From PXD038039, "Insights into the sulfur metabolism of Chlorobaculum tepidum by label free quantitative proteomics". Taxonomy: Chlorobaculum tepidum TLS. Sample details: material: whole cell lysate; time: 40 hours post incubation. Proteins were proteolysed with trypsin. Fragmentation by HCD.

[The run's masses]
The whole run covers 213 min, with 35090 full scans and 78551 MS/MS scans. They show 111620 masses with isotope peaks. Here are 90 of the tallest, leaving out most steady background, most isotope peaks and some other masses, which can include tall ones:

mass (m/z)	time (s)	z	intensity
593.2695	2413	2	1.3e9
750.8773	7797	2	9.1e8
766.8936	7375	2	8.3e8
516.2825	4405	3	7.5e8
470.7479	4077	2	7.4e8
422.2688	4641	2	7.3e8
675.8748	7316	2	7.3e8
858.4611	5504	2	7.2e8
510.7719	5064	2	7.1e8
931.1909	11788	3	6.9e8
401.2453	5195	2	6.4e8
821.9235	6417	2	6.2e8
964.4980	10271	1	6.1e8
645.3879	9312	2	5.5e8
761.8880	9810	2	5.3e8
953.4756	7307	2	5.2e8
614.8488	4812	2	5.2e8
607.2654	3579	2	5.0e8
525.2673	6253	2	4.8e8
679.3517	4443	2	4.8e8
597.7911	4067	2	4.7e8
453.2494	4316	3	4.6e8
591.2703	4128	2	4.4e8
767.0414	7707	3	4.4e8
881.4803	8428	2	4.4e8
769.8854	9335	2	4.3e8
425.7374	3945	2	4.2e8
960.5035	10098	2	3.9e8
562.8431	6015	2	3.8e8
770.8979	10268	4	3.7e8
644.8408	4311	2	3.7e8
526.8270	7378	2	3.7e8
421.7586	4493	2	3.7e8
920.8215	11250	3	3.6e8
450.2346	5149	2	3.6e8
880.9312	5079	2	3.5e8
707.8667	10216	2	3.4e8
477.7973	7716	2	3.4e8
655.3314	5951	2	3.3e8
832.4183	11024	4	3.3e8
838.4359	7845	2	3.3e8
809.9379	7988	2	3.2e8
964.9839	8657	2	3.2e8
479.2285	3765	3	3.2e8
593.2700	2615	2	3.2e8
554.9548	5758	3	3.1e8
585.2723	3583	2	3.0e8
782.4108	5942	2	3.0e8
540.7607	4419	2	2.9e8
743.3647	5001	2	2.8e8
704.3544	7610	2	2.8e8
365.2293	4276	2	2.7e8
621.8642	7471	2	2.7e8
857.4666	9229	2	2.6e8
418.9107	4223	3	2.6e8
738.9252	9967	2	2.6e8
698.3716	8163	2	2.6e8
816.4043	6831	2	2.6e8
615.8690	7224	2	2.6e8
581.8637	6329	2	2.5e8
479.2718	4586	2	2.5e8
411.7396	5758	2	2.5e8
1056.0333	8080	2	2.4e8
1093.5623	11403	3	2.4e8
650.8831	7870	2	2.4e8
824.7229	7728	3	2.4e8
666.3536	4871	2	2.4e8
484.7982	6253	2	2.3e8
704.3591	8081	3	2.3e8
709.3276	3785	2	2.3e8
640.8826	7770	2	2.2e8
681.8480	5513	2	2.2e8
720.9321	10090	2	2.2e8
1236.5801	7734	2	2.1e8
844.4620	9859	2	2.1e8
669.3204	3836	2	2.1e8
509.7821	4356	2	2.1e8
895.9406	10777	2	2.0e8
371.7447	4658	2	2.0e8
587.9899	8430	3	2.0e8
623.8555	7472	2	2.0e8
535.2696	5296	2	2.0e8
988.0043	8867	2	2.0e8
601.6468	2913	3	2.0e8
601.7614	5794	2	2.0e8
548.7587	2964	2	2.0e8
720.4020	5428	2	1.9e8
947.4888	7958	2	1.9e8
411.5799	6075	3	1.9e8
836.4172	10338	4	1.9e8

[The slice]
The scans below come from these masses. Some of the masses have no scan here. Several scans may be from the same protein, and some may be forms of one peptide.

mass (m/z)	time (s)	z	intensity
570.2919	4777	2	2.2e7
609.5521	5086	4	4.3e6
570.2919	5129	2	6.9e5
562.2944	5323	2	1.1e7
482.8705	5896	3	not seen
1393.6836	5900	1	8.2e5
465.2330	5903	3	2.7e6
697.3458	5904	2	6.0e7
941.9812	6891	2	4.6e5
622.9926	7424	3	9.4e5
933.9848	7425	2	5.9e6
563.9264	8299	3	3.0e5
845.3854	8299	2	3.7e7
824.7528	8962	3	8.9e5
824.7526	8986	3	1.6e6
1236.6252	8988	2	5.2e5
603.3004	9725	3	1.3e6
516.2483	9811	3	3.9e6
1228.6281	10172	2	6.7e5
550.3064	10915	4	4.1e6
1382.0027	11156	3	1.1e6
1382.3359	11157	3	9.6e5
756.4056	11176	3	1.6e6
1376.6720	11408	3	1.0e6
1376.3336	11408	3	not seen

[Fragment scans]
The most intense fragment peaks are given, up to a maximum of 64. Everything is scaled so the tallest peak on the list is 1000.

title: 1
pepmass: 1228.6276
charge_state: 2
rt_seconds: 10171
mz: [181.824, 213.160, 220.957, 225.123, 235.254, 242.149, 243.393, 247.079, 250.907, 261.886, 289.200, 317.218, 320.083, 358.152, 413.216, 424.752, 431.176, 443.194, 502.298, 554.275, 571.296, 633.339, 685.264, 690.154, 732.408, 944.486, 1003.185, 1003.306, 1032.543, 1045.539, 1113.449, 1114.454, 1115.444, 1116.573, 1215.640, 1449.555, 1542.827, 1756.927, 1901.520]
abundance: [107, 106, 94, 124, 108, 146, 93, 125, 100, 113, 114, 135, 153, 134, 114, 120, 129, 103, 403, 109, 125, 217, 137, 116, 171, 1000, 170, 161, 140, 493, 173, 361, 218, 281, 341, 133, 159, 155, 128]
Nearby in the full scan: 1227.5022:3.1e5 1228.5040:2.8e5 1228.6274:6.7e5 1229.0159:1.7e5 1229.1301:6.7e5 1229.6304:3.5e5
Fragment ions: y3 317.218; y5 502.298; y6 633.339; y7 732.408; y9 944.486; y10 1045.539; y11 1116.573; y12 1215.640; y15 1542.827; y17 1756.927; b2 242.149; b4 413.216; b2-NH3 225.123; internal VI 213.160; internal NGW 358.152; internal TDVD 431.176; internal PDVM 443.194
Proposed peptide: IQNGWTDVDVIVATPDVMGQLGK (prob. 99%)
From: Large ribosomal subunit protein uL1 (rplA, Q8KG18)

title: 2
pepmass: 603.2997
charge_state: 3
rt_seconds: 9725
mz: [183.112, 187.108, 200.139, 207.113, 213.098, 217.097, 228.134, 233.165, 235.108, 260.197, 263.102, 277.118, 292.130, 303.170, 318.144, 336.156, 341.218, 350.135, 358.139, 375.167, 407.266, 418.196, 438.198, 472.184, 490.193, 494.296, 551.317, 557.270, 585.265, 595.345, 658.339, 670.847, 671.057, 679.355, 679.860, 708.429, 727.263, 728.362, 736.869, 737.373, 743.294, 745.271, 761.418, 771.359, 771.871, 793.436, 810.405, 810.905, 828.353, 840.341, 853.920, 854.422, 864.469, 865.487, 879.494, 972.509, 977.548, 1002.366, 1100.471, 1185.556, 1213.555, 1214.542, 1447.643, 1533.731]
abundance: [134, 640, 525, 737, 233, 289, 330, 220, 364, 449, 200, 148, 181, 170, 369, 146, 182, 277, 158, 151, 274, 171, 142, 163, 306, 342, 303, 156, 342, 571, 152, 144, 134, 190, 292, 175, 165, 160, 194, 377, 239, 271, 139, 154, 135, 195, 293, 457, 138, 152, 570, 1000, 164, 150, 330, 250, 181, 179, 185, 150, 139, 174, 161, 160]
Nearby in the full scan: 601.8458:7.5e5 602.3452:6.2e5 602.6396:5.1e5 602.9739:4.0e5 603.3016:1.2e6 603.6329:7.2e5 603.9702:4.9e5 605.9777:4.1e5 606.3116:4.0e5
Fragment ions: y2 260.197; y3 407.266; y4 494.296; y5 595.345; y6 708.429; y8 879.494; b2 187.108; b7 745.271; b7-H2O 727.263; b8-H2O 840.341; internal TSF-H2O 318.144; internal TSF 336.156
Proposed peptide: VSFDSANLAGNITSFIK, carrying an aluminium ion in place of three protons (+23.958 Da) at an undetermined site (prob. 90%)
From: Large ribosomal subunit protein uL1 (rplA, Q8KG18)

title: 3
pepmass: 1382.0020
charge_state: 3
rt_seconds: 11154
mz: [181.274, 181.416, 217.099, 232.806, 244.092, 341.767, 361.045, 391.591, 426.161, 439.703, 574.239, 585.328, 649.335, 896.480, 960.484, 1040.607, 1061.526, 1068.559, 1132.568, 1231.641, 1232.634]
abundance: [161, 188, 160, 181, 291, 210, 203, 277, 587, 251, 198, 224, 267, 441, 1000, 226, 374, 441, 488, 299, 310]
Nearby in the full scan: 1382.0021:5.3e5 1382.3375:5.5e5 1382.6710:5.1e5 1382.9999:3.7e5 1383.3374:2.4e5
Fragment ions: y6 649.335; y9 960.484; y10 1061.526; y11 1132.568; y12 1231.641; y9-CH4SO 896.480; b5-H2O 426.161; internal GAD 244.092; y12 iso1 1232.634
Proposed peptide: EAGADFVGFEDYIEKIQNGWTDVDVIVATPDVM(+15.99)GQLGK at M+1 (prob. 50%); alternatively EAGADFVGFEDYIEKIQN(+0.98)GWTDVDVIVATPDVM(+15.99)GQLGK (prob. 10%)
Deamidation and a 13C precursor both add about 1 Da.
From: Large ribosomal subunit protein uL1 (rplA, Q8KG18), if the peptide is right

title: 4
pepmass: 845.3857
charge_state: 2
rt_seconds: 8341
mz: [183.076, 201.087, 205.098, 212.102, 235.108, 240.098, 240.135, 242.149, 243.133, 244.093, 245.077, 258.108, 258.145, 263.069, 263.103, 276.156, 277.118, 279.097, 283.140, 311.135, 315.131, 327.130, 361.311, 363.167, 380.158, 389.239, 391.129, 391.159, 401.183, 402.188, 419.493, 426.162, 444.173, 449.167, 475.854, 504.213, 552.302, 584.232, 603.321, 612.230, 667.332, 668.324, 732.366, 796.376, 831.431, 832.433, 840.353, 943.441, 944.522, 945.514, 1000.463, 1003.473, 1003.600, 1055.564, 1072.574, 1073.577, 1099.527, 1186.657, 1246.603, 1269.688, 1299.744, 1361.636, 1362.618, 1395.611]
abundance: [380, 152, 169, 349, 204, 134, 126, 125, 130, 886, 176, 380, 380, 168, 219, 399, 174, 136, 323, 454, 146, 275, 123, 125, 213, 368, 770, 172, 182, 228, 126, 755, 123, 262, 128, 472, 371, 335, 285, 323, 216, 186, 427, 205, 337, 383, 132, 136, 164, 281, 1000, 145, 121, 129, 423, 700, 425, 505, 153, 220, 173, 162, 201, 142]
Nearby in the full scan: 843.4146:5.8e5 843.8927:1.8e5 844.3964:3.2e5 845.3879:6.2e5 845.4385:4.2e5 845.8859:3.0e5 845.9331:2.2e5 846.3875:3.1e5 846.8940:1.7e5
Fragment ions: y2 276.156; y3 389.239; y4 552.302; y5 667.332; y6 796.376; y7 943.441; y8 1000.463; y9 1099.527; y10 1246.603; y11 1361.636; b2 201.087; b3 258.108; b5 444.173; y2-H2O 258.145; b2-H2O 183.076; b3-H2O 240.098; b4-H2O 311.135; b5-H2O 426.162; internal GAD 244.093; internal AGAD 315.131; internal GADF 391.159; internal GFED 449.167
Proposed peptide: EAGADFVGFEDYIEK (prob. 99%)
From: Large ribosomal subunit protein uL1 (rplA, Q8KG18)

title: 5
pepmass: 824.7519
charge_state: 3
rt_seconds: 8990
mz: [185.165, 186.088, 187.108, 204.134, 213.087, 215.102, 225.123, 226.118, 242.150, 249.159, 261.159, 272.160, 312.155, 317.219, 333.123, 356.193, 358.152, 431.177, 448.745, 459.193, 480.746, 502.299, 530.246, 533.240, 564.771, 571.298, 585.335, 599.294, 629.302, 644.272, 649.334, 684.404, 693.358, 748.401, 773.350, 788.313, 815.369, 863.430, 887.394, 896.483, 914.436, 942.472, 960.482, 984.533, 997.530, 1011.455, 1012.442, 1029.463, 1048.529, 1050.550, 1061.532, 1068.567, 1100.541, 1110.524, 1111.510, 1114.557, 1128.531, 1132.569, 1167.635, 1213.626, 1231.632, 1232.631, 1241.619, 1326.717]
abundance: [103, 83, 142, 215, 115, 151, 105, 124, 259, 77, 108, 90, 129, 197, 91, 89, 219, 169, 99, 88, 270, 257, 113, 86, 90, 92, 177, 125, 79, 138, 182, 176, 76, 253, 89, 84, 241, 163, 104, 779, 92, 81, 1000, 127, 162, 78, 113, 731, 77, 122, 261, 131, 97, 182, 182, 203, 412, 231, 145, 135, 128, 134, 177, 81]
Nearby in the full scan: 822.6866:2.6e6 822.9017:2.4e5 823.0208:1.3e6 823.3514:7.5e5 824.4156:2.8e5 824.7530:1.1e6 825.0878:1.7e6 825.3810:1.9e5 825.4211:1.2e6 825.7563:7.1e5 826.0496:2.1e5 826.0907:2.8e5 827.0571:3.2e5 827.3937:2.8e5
Relative to scan 1, this peptide measures about 15.99 Da heavier. The peaks in common include that scan's b2, y3 and y5. Moved by the same mass: that scan's y6 to 649.334, y7 to 748.401, y9 to 960.482, y10 to 1061.532, y11 to 1132.569.
Fragment ions: y2 204.134; y3 317.219; y5 502.299; y6 649.334; y7 748.401; y8 863.430; y9 960.482; y9(2+) 480.746; y10 1061.532; y11 1132.569; y12 1231.632; b2 242.150; b3 356.193; b5 599.294; b7 815.369; b8 914.436; b9 1029.463; b10 1128.531; b11 1241.619; y2-NH3 187.108; y6-CH4SO 585.335; y7-CH4SO 684.404; y9-CH4SO 896.483; y9-H2O 942.472; y9-CH4SO(2+) 448.745; y10-CH4SO 997.530; y11-CH4SO 1068.567; y11-H2O 1114.557; y12-CH4SO 1167.635; y12-H2O 1213.626; y13-H2O 1326.717; b2-NH3 225.123; b9-H2O 1011.455; b9-NH3 1012.442; b10-H2O 1110.524; b10-NH3 1111.510; a5 571.298; a10 1100.541; internal GQ 186.088; internal PD 213.087; internal DV 215.102; internal VAT 272.160; internal PDV 312.155; internal M(+15.99)GQ 333.123; internal NGW 358.152; internal TDVD 431.177; internal PDVM(+15.99) 459.193; internal PDVM(+15.99)GQ 644.272; y12 iso1 1232.631
Proposed peptide: IQNGWTDVDVIVATPDVM(+15.99)GQLGK (prob. 99%)
From: Large ribosomal subunit protein uL1 (rplA, Q8KG18)

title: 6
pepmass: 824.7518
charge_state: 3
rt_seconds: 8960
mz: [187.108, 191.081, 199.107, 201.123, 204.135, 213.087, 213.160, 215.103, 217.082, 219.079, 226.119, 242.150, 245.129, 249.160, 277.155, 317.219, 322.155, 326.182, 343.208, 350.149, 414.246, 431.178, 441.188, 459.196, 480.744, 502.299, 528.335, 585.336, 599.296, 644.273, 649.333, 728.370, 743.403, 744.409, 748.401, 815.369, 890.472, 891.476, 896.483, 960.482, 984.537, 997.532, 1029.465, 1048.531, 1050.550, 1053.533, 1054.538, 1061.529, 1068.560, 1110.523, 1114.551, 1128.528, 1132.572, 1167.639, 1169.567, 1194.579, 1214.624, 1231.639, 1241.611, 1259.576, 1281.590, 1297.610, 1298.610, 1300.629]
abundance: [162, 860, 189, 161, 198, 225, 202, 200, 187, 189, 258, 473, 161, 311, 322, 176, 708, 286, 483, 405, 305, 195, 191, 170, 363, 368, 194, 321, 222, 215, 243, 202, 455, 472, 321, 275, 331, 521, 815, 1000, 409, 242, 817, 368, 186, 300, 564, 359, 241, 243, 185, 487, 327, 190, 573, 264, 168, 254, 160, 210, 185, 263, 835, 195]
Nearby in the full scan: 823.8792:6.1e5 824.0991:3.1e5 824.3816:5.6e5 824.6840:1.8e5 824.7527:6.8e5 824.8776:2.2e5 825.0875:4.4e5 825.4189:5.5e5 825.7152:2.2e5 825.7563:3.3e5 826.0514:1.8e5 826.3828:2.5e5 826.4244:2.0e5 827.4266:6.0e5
The same precursor as scan 5. Shared peaks include that scan's y5, y6, y7, y9, y9(2+), y10, y11 and y12.
Fragment ions: y2 204.135; y3 317.219; y5 502.299; y6 649.333; y7 748.401; y9 960.482; y9(2+) 480.744; y10 1061.529; y11 1132.572; y12 1231.639; b2 242.150; b5 599.296; b7 815.369; b9 1029.465; b10 1128.528; b11 1241.611; y2-NH3 187.108; y6-CH4SO 585.336; y9-CH4SO 896.483; y10-CH4SO 997.532; y11-H2O 1114.551; y12-CH4SO 1167.639; b10-H2O 1110.523; internal TDVD 431.178; internal NGWT 459.196; internal PDVM(+15.99)GQ 644.273
Proposed peptide: IQNGWTDVDVIVATPDVM(+15.99)GQLGK (prob. 99%)
From: Large ribosomal subunit protein uL1 (rplA, Q8KG18)
Probable co-eluting peptide: YWEDYFSELAPAR (2+), giving y3 343.208; b2 350.149; y4 414.246; y7 743.403; y8 890.472; y9 1053.533; y11 1297.610

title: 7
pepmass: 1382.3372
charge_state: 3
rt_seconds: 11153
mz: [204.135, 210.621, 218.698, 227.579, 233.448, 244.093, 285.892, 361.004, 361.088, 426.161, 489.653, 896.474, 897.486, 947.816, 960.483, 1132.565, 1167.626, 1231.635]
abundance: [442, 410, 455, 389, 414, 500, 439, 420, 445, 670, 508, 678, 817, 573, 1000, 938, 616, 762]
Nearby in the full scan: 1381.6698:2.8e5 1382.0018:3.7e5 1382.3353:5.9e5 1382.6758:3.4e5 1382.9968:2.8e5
Fragment ions: y2 204.135; y9 960.483; y11 1132.565; y12 1231.635; b5-H2O 426.161; internal GAD 244.093
Proposed peptide: EAGADFVGFEDYIEKIQNGWTDVDVIVATPDVM(+15.99)GQLGK at M+2 (prob. 50%); alternatively EAGADFVGFEDYIEKIQN(+0.98)GWTDVDVIVATPDVM(+15.99)GQLGK at M+1 (prob. 5%)
Deamidation and a 13C precursor both add about 1 Da.
From: Large ribosomal subunit protein uL1 (rplA, Q8KG18), if the peptide is right

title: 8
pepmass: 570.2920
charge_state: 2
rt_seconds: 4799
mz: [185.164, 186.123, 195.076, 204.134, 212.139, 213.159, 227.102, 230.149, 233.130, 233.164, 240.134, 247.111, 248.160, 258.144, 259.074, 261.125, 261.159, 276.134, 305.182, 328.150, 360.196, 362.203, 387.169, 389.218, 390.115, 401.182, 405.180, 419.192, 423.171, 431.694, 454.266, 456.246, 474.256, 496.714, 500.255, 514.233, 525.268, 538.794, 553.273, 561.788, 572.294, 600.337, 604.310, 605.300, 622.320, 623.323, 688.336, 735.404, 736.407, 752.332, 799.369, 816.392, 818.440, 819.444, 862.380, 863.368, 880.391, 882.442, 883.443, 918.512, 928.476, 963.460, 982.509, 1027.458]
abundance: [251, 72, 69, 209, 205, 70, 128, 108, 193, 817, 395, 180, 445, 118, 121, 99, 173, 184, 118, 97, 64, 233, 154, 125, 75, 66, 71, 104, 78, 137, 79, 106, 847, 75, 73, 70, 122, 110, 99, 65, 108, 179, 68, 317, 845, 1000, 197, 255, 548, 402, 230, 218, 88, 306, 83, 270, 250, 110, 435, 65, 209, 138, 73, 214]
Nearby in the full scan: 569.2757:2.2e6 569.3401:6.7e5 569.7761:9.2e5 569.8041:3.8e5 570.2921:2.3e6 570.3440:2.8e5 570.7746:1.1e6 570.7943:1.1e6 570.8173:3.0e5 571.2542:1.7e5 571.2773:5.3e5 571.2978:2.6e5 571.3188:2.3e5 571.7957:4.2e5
Fragment ions: y2 204.134; y3 305.182; y4 362.203; y5 525.268; y6 622.320; y7 735.404; y8 882.442; b3 258.144; b4 405.180; y2-H2O 186.123; y6-H2O 604.310; y8-CH4SO 818.440; b3-H2O 240.134; b4-H2O 387.169; b5-CH4SO 454.266; b5-H2O 500.255; a3 230.149; internal VM(+15.99)L 360.196; internal PYGT 419.192
Proposed peptide: GTVM(+15.99)LPYGTGK (prob. 99%)
From: Large ribosomal subunit protein uL1 (rplA, Q8KG18)

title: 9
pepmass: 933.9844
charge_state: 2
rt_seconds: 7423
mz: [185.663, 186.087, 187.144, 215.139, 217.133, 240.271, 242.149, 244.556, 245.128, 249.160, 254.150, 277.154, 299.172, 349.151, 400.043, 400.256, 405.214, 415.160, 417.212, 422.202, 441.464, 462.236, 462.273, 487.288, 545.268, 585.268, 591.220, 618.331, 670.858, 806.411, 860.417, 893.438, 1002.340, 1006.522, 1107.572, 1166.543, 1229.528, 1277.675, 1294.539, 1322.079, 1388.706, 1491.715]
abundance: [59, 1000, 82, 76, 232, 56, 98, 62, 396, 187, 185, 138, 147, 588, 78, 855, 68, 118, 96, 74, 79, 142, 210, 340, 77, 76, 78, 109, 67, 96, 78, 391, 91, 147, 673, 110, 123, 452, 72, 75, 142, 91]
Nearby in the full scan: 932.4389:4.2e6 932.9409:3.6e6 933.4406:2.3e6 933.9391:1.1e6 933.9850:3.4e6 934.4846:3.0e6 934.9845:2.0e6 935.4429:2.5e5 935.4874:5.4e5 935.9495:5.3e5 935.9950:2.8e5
Fragment ions: y4 400.256; y5 487.288; y6 618.331; y8 806.411; y9 893.438; y10 1006.522; y11 1107.572; y13 1277.675; b2 186.087; b3 349.151; b4 462.236; y14-NH3 1388.706; internal IT-CO 187.144; internal IT 215.139; internal LQ 242.149; internal YL-CO 249.160; internal PGV 254.150; internal YL 277.154; internal LQG 299.172; internal QYL 405.214
Proposed peptide: GQYLQGITISSTMSPGVK (prob. 99%)
From: Large ribosomal subunit protein uL1 (rplA, Q8KG18)

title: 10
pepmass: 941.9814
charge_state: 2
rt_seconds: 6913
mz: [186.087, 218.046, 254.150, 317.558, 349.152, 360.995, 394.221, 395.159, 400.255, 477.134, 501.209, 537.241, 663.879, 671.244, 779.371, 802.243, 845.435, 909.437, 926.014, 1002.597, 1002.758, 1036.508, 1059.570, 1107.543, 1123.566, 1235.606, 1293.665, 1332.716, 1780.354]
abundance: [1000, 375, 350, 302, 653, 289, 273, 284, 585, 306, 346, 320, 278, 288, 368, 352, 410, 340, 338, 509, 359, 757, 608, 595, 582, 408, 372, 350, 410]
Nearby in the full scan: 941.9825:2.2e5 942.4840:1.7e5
Compared with scan 9, the neutral mass is about 15.99 Da heavier. Recurring here: that scan's b2, b3 and y4. Moved by the same mass: scan 9's y9 to 909.437, y11 to 1123.566, y13 to 1293.665.
Fragment ions: y4 400.255; y9 909.437; y11 1123.566; y13 1293.665; b2 186.087; b3 349.152; y9-CH4SO 845.435; y11-CH4SO 1059.570; internal PGV 254.150
Proposed peptide: GQYLQGITISSTM(+15.99)SPGVK (prob. 90%)
From: Large ribosomal subunit protein uL1 (rplA, Q8KG18)

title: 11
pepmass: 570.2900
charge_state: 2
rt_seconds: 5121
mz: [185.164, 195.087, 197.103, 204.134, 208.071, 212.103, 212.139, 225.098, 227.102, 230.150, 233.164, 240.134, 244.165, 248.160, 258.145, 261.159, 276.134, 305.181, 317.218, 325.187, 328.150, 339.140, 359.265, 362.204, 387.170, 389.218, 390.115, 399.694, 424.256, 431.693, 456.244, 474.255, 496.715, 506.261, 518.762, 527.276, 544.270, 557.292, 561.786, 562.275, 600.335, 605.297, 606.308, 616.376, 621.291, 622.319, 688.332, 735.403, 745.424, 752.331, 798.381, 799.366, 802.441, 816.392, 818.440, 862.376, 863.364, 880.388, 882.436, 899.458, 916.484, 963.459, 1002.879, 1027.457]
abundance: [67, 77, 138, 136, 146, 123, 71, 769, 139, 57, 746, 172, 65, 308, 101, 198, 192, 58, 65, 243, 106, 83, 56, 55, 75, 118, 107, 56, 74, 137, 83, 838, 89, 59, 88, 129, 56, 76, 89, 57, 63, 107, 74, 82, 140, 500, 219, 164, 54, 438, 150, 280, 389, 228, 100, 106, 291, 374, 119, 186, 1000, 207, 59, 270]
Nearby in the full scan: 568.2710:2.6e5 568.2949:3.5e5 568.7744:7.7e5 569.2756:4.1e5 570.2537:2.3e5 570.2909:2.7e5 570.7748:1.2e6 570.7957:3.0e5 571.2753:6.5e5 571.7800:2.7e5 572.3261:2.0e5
Same precursor as scan 8, but 5 min later. The peaks in common include that scan's b3, y2, y3, y4, y6, y7 and y8.
Fragment ions: y2 204.134; y3 305.181; y4 362.204; y6 622.319; y7 735.403; y8 882.436; b3 258.145; y6-NH3 605.297; y8-CH4SO 818.440; b3-H2O 240.134; b4-H2O 387.170; a3 230.150
Proposed peptide: GTVM(+15.99)LPYGTGK (prob. 90%)
From: Large ribosomal subunit protein uL1 (rplA, Q8KG18)
Probable co-eluting peptide: IFQMM(+15.99)PETK (2+), giving y2 248.160; b2 261.159; b3 389.218; y4 474.255; y5 621.291; y6 752.331; y7 880.388; y8 1027.457

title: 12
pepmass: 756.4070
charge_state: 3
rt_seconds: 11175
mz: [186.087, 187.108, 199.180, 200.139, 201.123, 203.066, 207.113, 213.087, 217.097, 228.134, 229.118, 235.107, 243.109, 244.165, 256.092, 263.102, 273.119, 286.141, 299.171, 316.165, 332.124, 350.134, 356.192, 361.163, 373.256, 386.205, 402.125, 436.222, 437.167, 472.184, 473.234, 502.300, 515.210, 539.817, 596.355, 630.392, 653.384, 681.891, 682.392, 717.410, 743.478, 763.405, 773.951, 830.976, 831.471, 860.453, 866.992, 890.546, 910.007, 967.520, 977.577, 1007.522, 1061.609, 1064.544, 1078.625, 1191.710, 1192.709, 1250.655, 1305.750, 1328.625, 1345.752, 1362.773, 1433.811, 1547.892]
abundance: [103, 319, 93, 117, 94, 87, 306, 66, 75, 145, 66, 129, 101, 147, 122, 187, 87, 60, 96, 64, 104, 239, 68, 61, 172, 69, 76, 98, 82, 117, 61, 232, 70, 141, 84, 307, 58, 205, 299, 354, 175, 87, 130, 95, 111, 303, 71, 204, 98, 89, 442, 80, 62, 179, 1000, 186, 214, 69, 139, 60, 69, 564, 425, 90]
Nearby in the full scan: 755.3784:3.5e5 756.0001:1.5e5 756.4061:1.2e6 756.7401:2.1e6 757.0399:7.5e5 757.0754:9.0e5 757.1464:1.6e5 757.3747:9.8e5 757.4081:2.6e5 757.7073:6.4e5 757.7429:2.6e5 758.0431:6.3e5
Fragment ions: y3 373.256; y4 502.300; y5 630.392; y6 743.478; y7 890.546; y8 977.577; y9 1078.625; y9(2+) 539.817; y10 1191.710; y10(2+) 596.355; y11 1305.750; y11(2+) 653.384; y12 1362.773; y12(2+) 681.891; y13 1433.811; y13(2+) 717.410; y14(2+) 773.951; y15(2+) 830.976; y17(2+) 910.007; y18(2+) 967.520; b2 187.108; y9-NH3 1061.609; y12-NH3 1345.752; b3-H2O 316.165; internal AN 186.087; internal NL-CO 200.139; internal EV-CO 201.123; internal DS 203.066; internal SF-CO 207.113; internal SF-H2O 217.097; internal NL 228.134; internal EV 229.118; internal SF 235.107; internal AGN 243.109; internal FD 263.102; internal SAN 273.119; internal ANL 299.171; internal SFD-H2O 332.124; internal SFD 350.134; internal NLAG 356.192; internal SANL 386.205; internal SFDS 437.167; y12(2+) iso1 682.392; y15(2+) iso1 831.471; y10 iso1 1192.709
Proposed peptide: VSFDSANLAGNITSFIKEVVR (prob. 99%)
From: Large ribosomal subunit protein uL1 (rplA, Q8KG18)

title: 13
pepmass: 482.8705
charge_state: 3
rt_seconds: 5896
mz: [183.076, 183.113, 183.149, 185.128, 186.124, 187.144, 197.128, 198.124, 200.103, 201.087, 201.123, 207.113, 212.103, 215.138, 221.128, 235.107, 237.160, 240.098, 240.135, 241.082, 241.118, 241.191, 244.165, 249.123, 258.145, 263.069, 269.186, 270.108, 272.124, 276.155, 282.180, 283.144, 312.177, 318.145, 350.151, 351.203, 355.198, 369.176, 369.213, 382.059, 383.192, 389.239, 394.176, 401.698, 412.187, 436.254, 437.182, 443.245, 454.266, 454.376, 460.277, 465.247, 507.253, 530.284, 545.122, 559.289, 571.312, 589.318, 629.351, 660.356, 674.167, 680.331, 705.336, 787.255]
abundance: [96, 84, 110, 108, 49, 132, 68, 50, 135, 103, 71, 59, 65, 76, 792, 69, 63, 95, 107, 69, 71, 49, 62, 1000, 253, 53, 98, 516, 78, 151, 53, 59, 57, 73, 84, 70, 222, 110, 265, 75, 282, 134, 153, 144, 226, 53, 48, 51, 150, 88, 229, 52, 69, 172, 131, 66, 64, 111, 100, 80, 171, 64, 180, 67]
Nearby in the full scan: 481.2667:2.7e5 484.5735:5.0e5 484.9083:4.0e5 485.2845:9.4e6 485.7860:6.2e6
Fragment ions: y2 276.155; y3 389.239; y4 460.277; y5 589.318; y6 660.356; b2 200.103; b3 382.059; b4 545.122; b5 674.167; b6 787.255; y2-H2O 258.145; y4-NH3 443.245; y5-H2O 571.312; b2-NH3 183.076; internal AEA 272.124
Proposed peptide: AQEYELAEAIEK plus an iron(III) ion in place of three protons (+52.911 Da), site not determined (prob. 90%)
From: Large ribosomal subunit protein uL1 (rplA, Q8KG18)

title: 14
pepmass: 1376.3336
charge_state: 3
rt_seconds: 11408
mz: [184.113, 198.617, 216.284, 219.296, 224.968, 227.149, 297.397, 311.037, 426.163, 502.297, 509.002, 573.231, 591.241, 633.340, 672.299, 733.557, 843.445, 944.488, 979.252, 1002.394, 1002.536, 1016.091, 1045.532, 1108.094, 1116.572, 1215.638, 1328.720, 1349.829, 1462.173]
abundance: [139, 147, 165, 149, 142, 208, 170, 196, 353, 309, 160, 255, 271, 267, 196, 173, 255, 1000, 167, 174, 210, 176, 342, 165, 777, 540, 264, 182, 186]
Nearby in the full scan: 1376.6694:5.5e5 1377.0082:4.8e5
Against scan 1, this peptide measures about 1670.74 Da heavier. Recurring here: that scan's y5, y6, y9, y10, y11 and y12.
Fragment ions: y5 502.297; y6 633.340; y9 944.488; y10 1045.532; y11 1116.572; y12 1215.638; y13 1328.720; b6 591.241; b5-H2O 426.163; b6-H2O 573.231; b7-H2O 672.299
Proposed peptide: EAGADFVGFEDYIEKIQNGWTDVDVIVATPDVMGQLGK (prob. 60%)
From: Large ribosomal subunit protein uL1 (rplA, Q8KG18), if the peptide is right

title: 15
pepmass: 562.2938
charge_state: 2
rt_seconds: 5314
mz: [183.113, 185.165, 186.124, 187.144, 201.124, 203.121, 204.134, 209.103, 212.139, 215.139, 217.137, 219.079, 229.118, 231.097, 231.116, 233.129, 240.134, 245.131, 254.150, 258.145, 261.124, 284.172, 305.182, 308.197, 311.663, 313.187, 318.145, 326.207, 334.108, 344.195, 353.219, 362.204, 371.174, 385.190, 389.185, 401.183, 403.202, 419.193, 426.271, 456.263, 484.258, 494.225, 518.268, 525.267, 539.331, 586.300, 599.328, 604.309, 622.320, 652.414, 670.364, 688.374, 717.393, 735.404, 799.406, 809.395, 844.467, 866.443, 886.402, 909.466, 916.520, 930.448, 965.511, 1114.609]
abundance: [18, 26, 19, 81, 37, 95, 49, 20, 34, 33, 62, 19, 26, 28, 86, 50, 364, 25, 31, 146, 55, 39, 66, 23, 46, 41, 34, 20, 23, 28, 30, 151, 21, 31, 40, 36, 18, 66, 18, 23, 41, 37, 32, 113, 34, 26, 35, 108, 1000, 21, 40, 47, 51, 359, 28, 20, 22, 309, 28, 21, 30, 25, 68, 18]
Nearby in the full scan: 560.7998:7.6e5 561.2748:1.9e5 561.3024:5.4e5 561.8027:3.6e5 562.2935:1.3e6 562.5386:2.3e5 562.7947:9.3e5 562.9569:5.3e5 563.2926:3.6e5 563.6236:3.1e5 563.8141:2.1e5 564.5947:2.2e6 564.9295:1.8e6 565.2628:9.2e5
Relative to scan 11, the neutral mass is about 15.99 Da lighter. Shared peaks include scan 11's b3, y2, y3, y4, y6 and y7. Shifted by that mass: that scan's y8 to 866.443.
Fragment ions: y2 204.134; y3 305.182; y4 362.204; y5 525.267; y6 622.320; y6(2+) 311.663; y7 735.404; y8 866.443; y9 965.511; b3 258.145; b4 389.185; b6 599.328; y2-H2O 186.124; y4-H2O 344.195; y6-H2O 604.309; y7-H2O 717.393; b3-H2O 240.134; b4-H2O 371.174; b5-H2O 484.258; internal TV-H2O 183.113; internal TV 201.124; internal VM-CO 203.121; internal ML-CO 217.137; internal VM 231.116; internal PY-CO 233.129; internal ML 245.131; internal PY 261.124; internal PYG 318.145; internal PYGT 419.193
Proposed peptide: GTVMLPYGTGK (prob. 99%)
From: Large ribosomal subunit protein uL1 (rplA, Q8KG18)

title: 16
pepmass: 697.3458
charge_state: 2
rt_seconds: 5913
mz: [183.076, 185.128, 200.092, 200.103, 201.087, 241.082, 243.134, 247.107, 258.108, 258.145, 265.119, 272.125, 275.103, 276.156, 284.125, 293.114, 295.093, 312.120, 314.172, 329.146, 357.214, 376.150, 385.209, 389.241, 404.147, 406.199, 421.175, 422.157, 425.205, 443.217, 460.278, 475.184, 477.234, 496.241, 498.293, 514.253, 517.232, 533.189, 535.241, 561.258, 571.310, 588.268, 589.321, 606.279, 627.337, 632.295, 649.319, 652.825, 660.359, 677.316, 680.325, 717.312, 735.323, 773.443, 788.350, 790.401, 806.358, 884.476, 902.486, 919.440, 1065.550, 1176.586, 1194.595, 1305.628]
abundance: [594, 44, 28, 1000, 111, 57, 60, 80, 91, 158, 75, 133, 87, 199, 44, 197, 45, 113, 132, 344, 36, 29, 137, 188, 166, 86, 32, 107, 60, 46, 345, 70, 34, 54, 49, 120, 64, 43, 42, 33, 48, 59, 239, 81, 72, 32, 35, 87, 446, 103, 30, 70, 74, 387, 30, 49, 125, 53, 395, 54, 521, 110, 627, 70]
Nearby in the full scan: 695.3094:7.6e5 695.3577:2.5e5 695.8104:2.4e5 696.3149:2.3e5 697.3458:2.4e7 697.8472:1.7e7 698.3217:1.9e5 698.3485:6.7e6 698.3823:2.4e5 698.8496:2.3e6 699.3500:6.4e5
Compared with scan 13, the neutral mass is about 52.91 Da lighter. Shared peaks include that scan's b2, y2, y3, y4, y5 and y6. Shifted by that mass: scan 13's b3 to 329.146.
Fragment ions: y2 276.156; y3 389.241; y4 460.278; y5 589.321; y6 660.359; y7 773.443; y8 902.486; y9 1065.550; y10 1194.595; b2 200.103; b3 329.146; y2-H2O 258.145; y5-H2O 571.310; y8-H2O 884.476; y10-H2O 1176.586; y11-NH3 1305.628; y11-H2O(2+) 652.825; b2-NH3 183.076; b3-NH3 312.120; b4-NH3 475.184; b6-NH3 717.312; b7-NH3 788.350; internal LA 185.128; internal AE 201.087; internal EL 243.134; internal QE 258.108; internal EY-CO 265.119; internal AEA 272.125; internal EY-H2O 275.103; internal EY 293.114; internal ELA 314.172; internal LAEA 385.209; internal EYE-H2O 404.147; internal YEL 406.199; internal QEY 421.175; internal EYE 422.157; internal ELAE 443.217; internal YELA 477.234; internal EYEL 535.241
Proposed peptide: AQEYELAEAIEK (prob. 99%)
From: Large ribosomal subunit protein uL1 (rplA, Q8KG18)

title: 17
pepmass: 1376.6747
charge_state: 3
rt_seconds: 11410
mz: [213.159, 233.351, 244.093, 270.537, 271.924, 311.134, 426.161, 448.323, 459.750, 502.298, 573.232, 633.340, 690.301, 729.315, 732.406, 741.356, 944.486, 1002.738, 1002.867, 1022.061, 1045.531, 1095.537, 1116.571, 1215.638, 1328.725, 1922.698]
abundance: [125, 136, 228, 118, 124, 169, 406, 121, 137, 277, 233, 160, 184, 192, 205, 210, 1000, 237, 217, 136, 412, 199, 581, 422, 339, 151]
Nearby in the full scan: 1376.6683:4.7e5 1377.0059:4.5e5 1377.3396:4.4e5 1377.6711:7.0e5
Fragment ions: y5 502.298; y6 633.340; y7 732.406; y9 944.486; y10 1045.531; y11 1116.571; y12 1215.638; y13 1328.725; b4-H2O 311.134; b5-H2O 426.161; b6-H2O 573.232; b8-H2O 729.315; internal VI 213.159; internal GAD 244.093
Proposed peptide: EAGADFVGFEDYIEKIQNGWTDVDVIVATPDVMGQLGK at M+1 (prob. 50%); alternatively EAGADFVGFEDYIEKIQN(+0.98)GWTDVDVIVATPDVMGQLGK (prob. 5%)
Deamidation and a 13C precursor both add about 1 Da.
From: Large ribosomal subunit protein uL1 (rplA, Q8KG18), if the peptide is right

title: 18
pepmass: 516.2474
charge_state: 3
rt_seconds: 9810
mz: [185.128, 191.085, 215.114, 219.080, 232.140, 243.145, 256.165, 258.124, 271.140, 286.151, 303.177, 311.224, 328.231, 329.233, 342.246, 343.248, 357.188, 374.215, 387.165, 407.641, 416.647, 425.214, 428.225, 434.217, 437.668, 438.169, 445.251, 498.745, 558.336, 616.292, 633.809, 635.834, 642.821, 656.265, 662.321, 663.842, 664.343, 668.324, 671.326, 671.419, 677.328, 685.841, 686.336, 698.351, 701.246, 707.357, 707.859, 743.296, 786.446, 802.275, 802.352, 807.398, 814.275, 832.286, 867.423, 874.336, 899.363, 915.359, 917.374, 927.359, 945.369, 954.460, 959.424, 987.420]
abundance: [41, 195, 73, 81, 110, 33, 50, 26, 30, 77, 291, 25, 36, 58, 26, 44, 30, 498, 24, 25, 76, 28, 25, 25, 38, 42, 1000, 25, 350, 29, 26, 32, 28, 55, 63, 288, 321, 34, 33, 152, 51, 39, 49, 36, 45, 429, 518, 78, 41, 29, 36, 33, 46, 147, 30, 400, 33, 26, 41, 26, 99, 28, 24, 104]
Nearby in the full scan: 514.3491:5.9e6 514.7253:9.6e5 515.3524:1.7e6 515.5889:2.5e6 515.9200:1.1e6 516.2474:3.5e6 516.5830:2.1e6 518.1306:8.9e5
Fragment ions: none
Proposed peptide: no reliable match

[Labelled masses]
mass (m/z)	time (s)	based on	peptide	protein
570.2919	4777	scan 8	GTVM(+15.99)LPYGTGK	rplA
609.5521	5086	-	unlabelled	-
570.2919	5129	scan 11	GTVM(+15.99)LPYGTGK	rplA
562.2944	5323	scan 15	GTVMLPYGTGK	rplA
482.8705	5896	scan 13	AQEYELAEAIEK and an iron(III) ion in place of three protons (+52.911 Da), position not fixed by the fragments	rplA
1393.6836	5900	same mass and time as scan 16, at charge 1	AQEYELAEAIEK	rplA
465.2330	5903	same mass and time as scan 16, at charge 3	AQEYELAEAIEK	rplA
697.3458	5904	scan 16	AQEYELAEAIEK	rplA
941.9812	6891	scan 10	GQYLQGITISSTM(+15.99)SPGVK	rplA
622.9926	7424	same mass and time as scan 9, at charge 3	GQYLQGITISSTMSPGVK	rplA
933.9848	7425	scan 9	GQYLQGITISSTMSPGVK	rplA
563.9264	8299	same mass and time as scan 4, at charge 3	EAGADFVGFEDYIEK	rplA
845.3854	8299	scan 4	EAGADFVGFEDYIEK	rplA
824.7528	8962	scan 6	IQNGWTDVDVIVATPDVM(+15.99)GQLGK	rplA
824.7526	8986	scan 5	IQNGWTDVDVIVATPDVM(+15.99)GQLGK	rplA
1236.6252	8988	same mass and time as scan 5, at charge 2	IQNGWTDVDVIVATPDVM(+15.99)GQLGK	rplA
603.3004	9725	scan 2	VSFDSANLAGNITSFIK + an aluminium ion in place of three protons (+23.958 Da) (site open)	rplA
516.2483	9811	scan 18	unlabelled	-
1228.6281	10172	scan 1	IQNGWTDVDVIVATPDVMGQLGK	rplA
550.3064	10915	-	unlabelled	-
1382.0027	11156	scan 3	EAGADFVGFEDYIEKIQNGWTDVDVIVATPDVM(+15.99)GQLGK at M+1 (uncertain)	rplA, if the peptide is right
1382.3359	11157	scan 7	EAGADFVGFEDYIEKIQNGWTDVDVIVATPDVM(+15.99)GQLGK at M+2 (uncertain)	rplA, if the peptide is right
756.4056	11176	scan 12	VSFDSANLAGNITSFIKEVVR	rplA
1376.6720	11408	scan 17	EAGADFVGFEDYIEKIQNGWTDVDVIVATPDVMGQLGK at M+1 (uncertain)	rplA, if the peptide is right
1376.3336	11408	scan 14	EAGADFVGFEDYIEKIQNGWTDVDVIVATPDVMGQLGK (uncertain)	rplA, if the peptide is right

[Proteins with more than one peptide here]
- Scans 1, 2, 4, 5, 6, 8, 9, 10, 11, 12, 13, 15 and 16: 7 peptides of Large ribosomal subunit protein uL1 (rplA, Q8KG18). These scans cover residues 18-29, 61-71, 89-126, 178-198 and 206-223 of its 231 residues. Scans 3, 7, 14 and 17 may belong here too.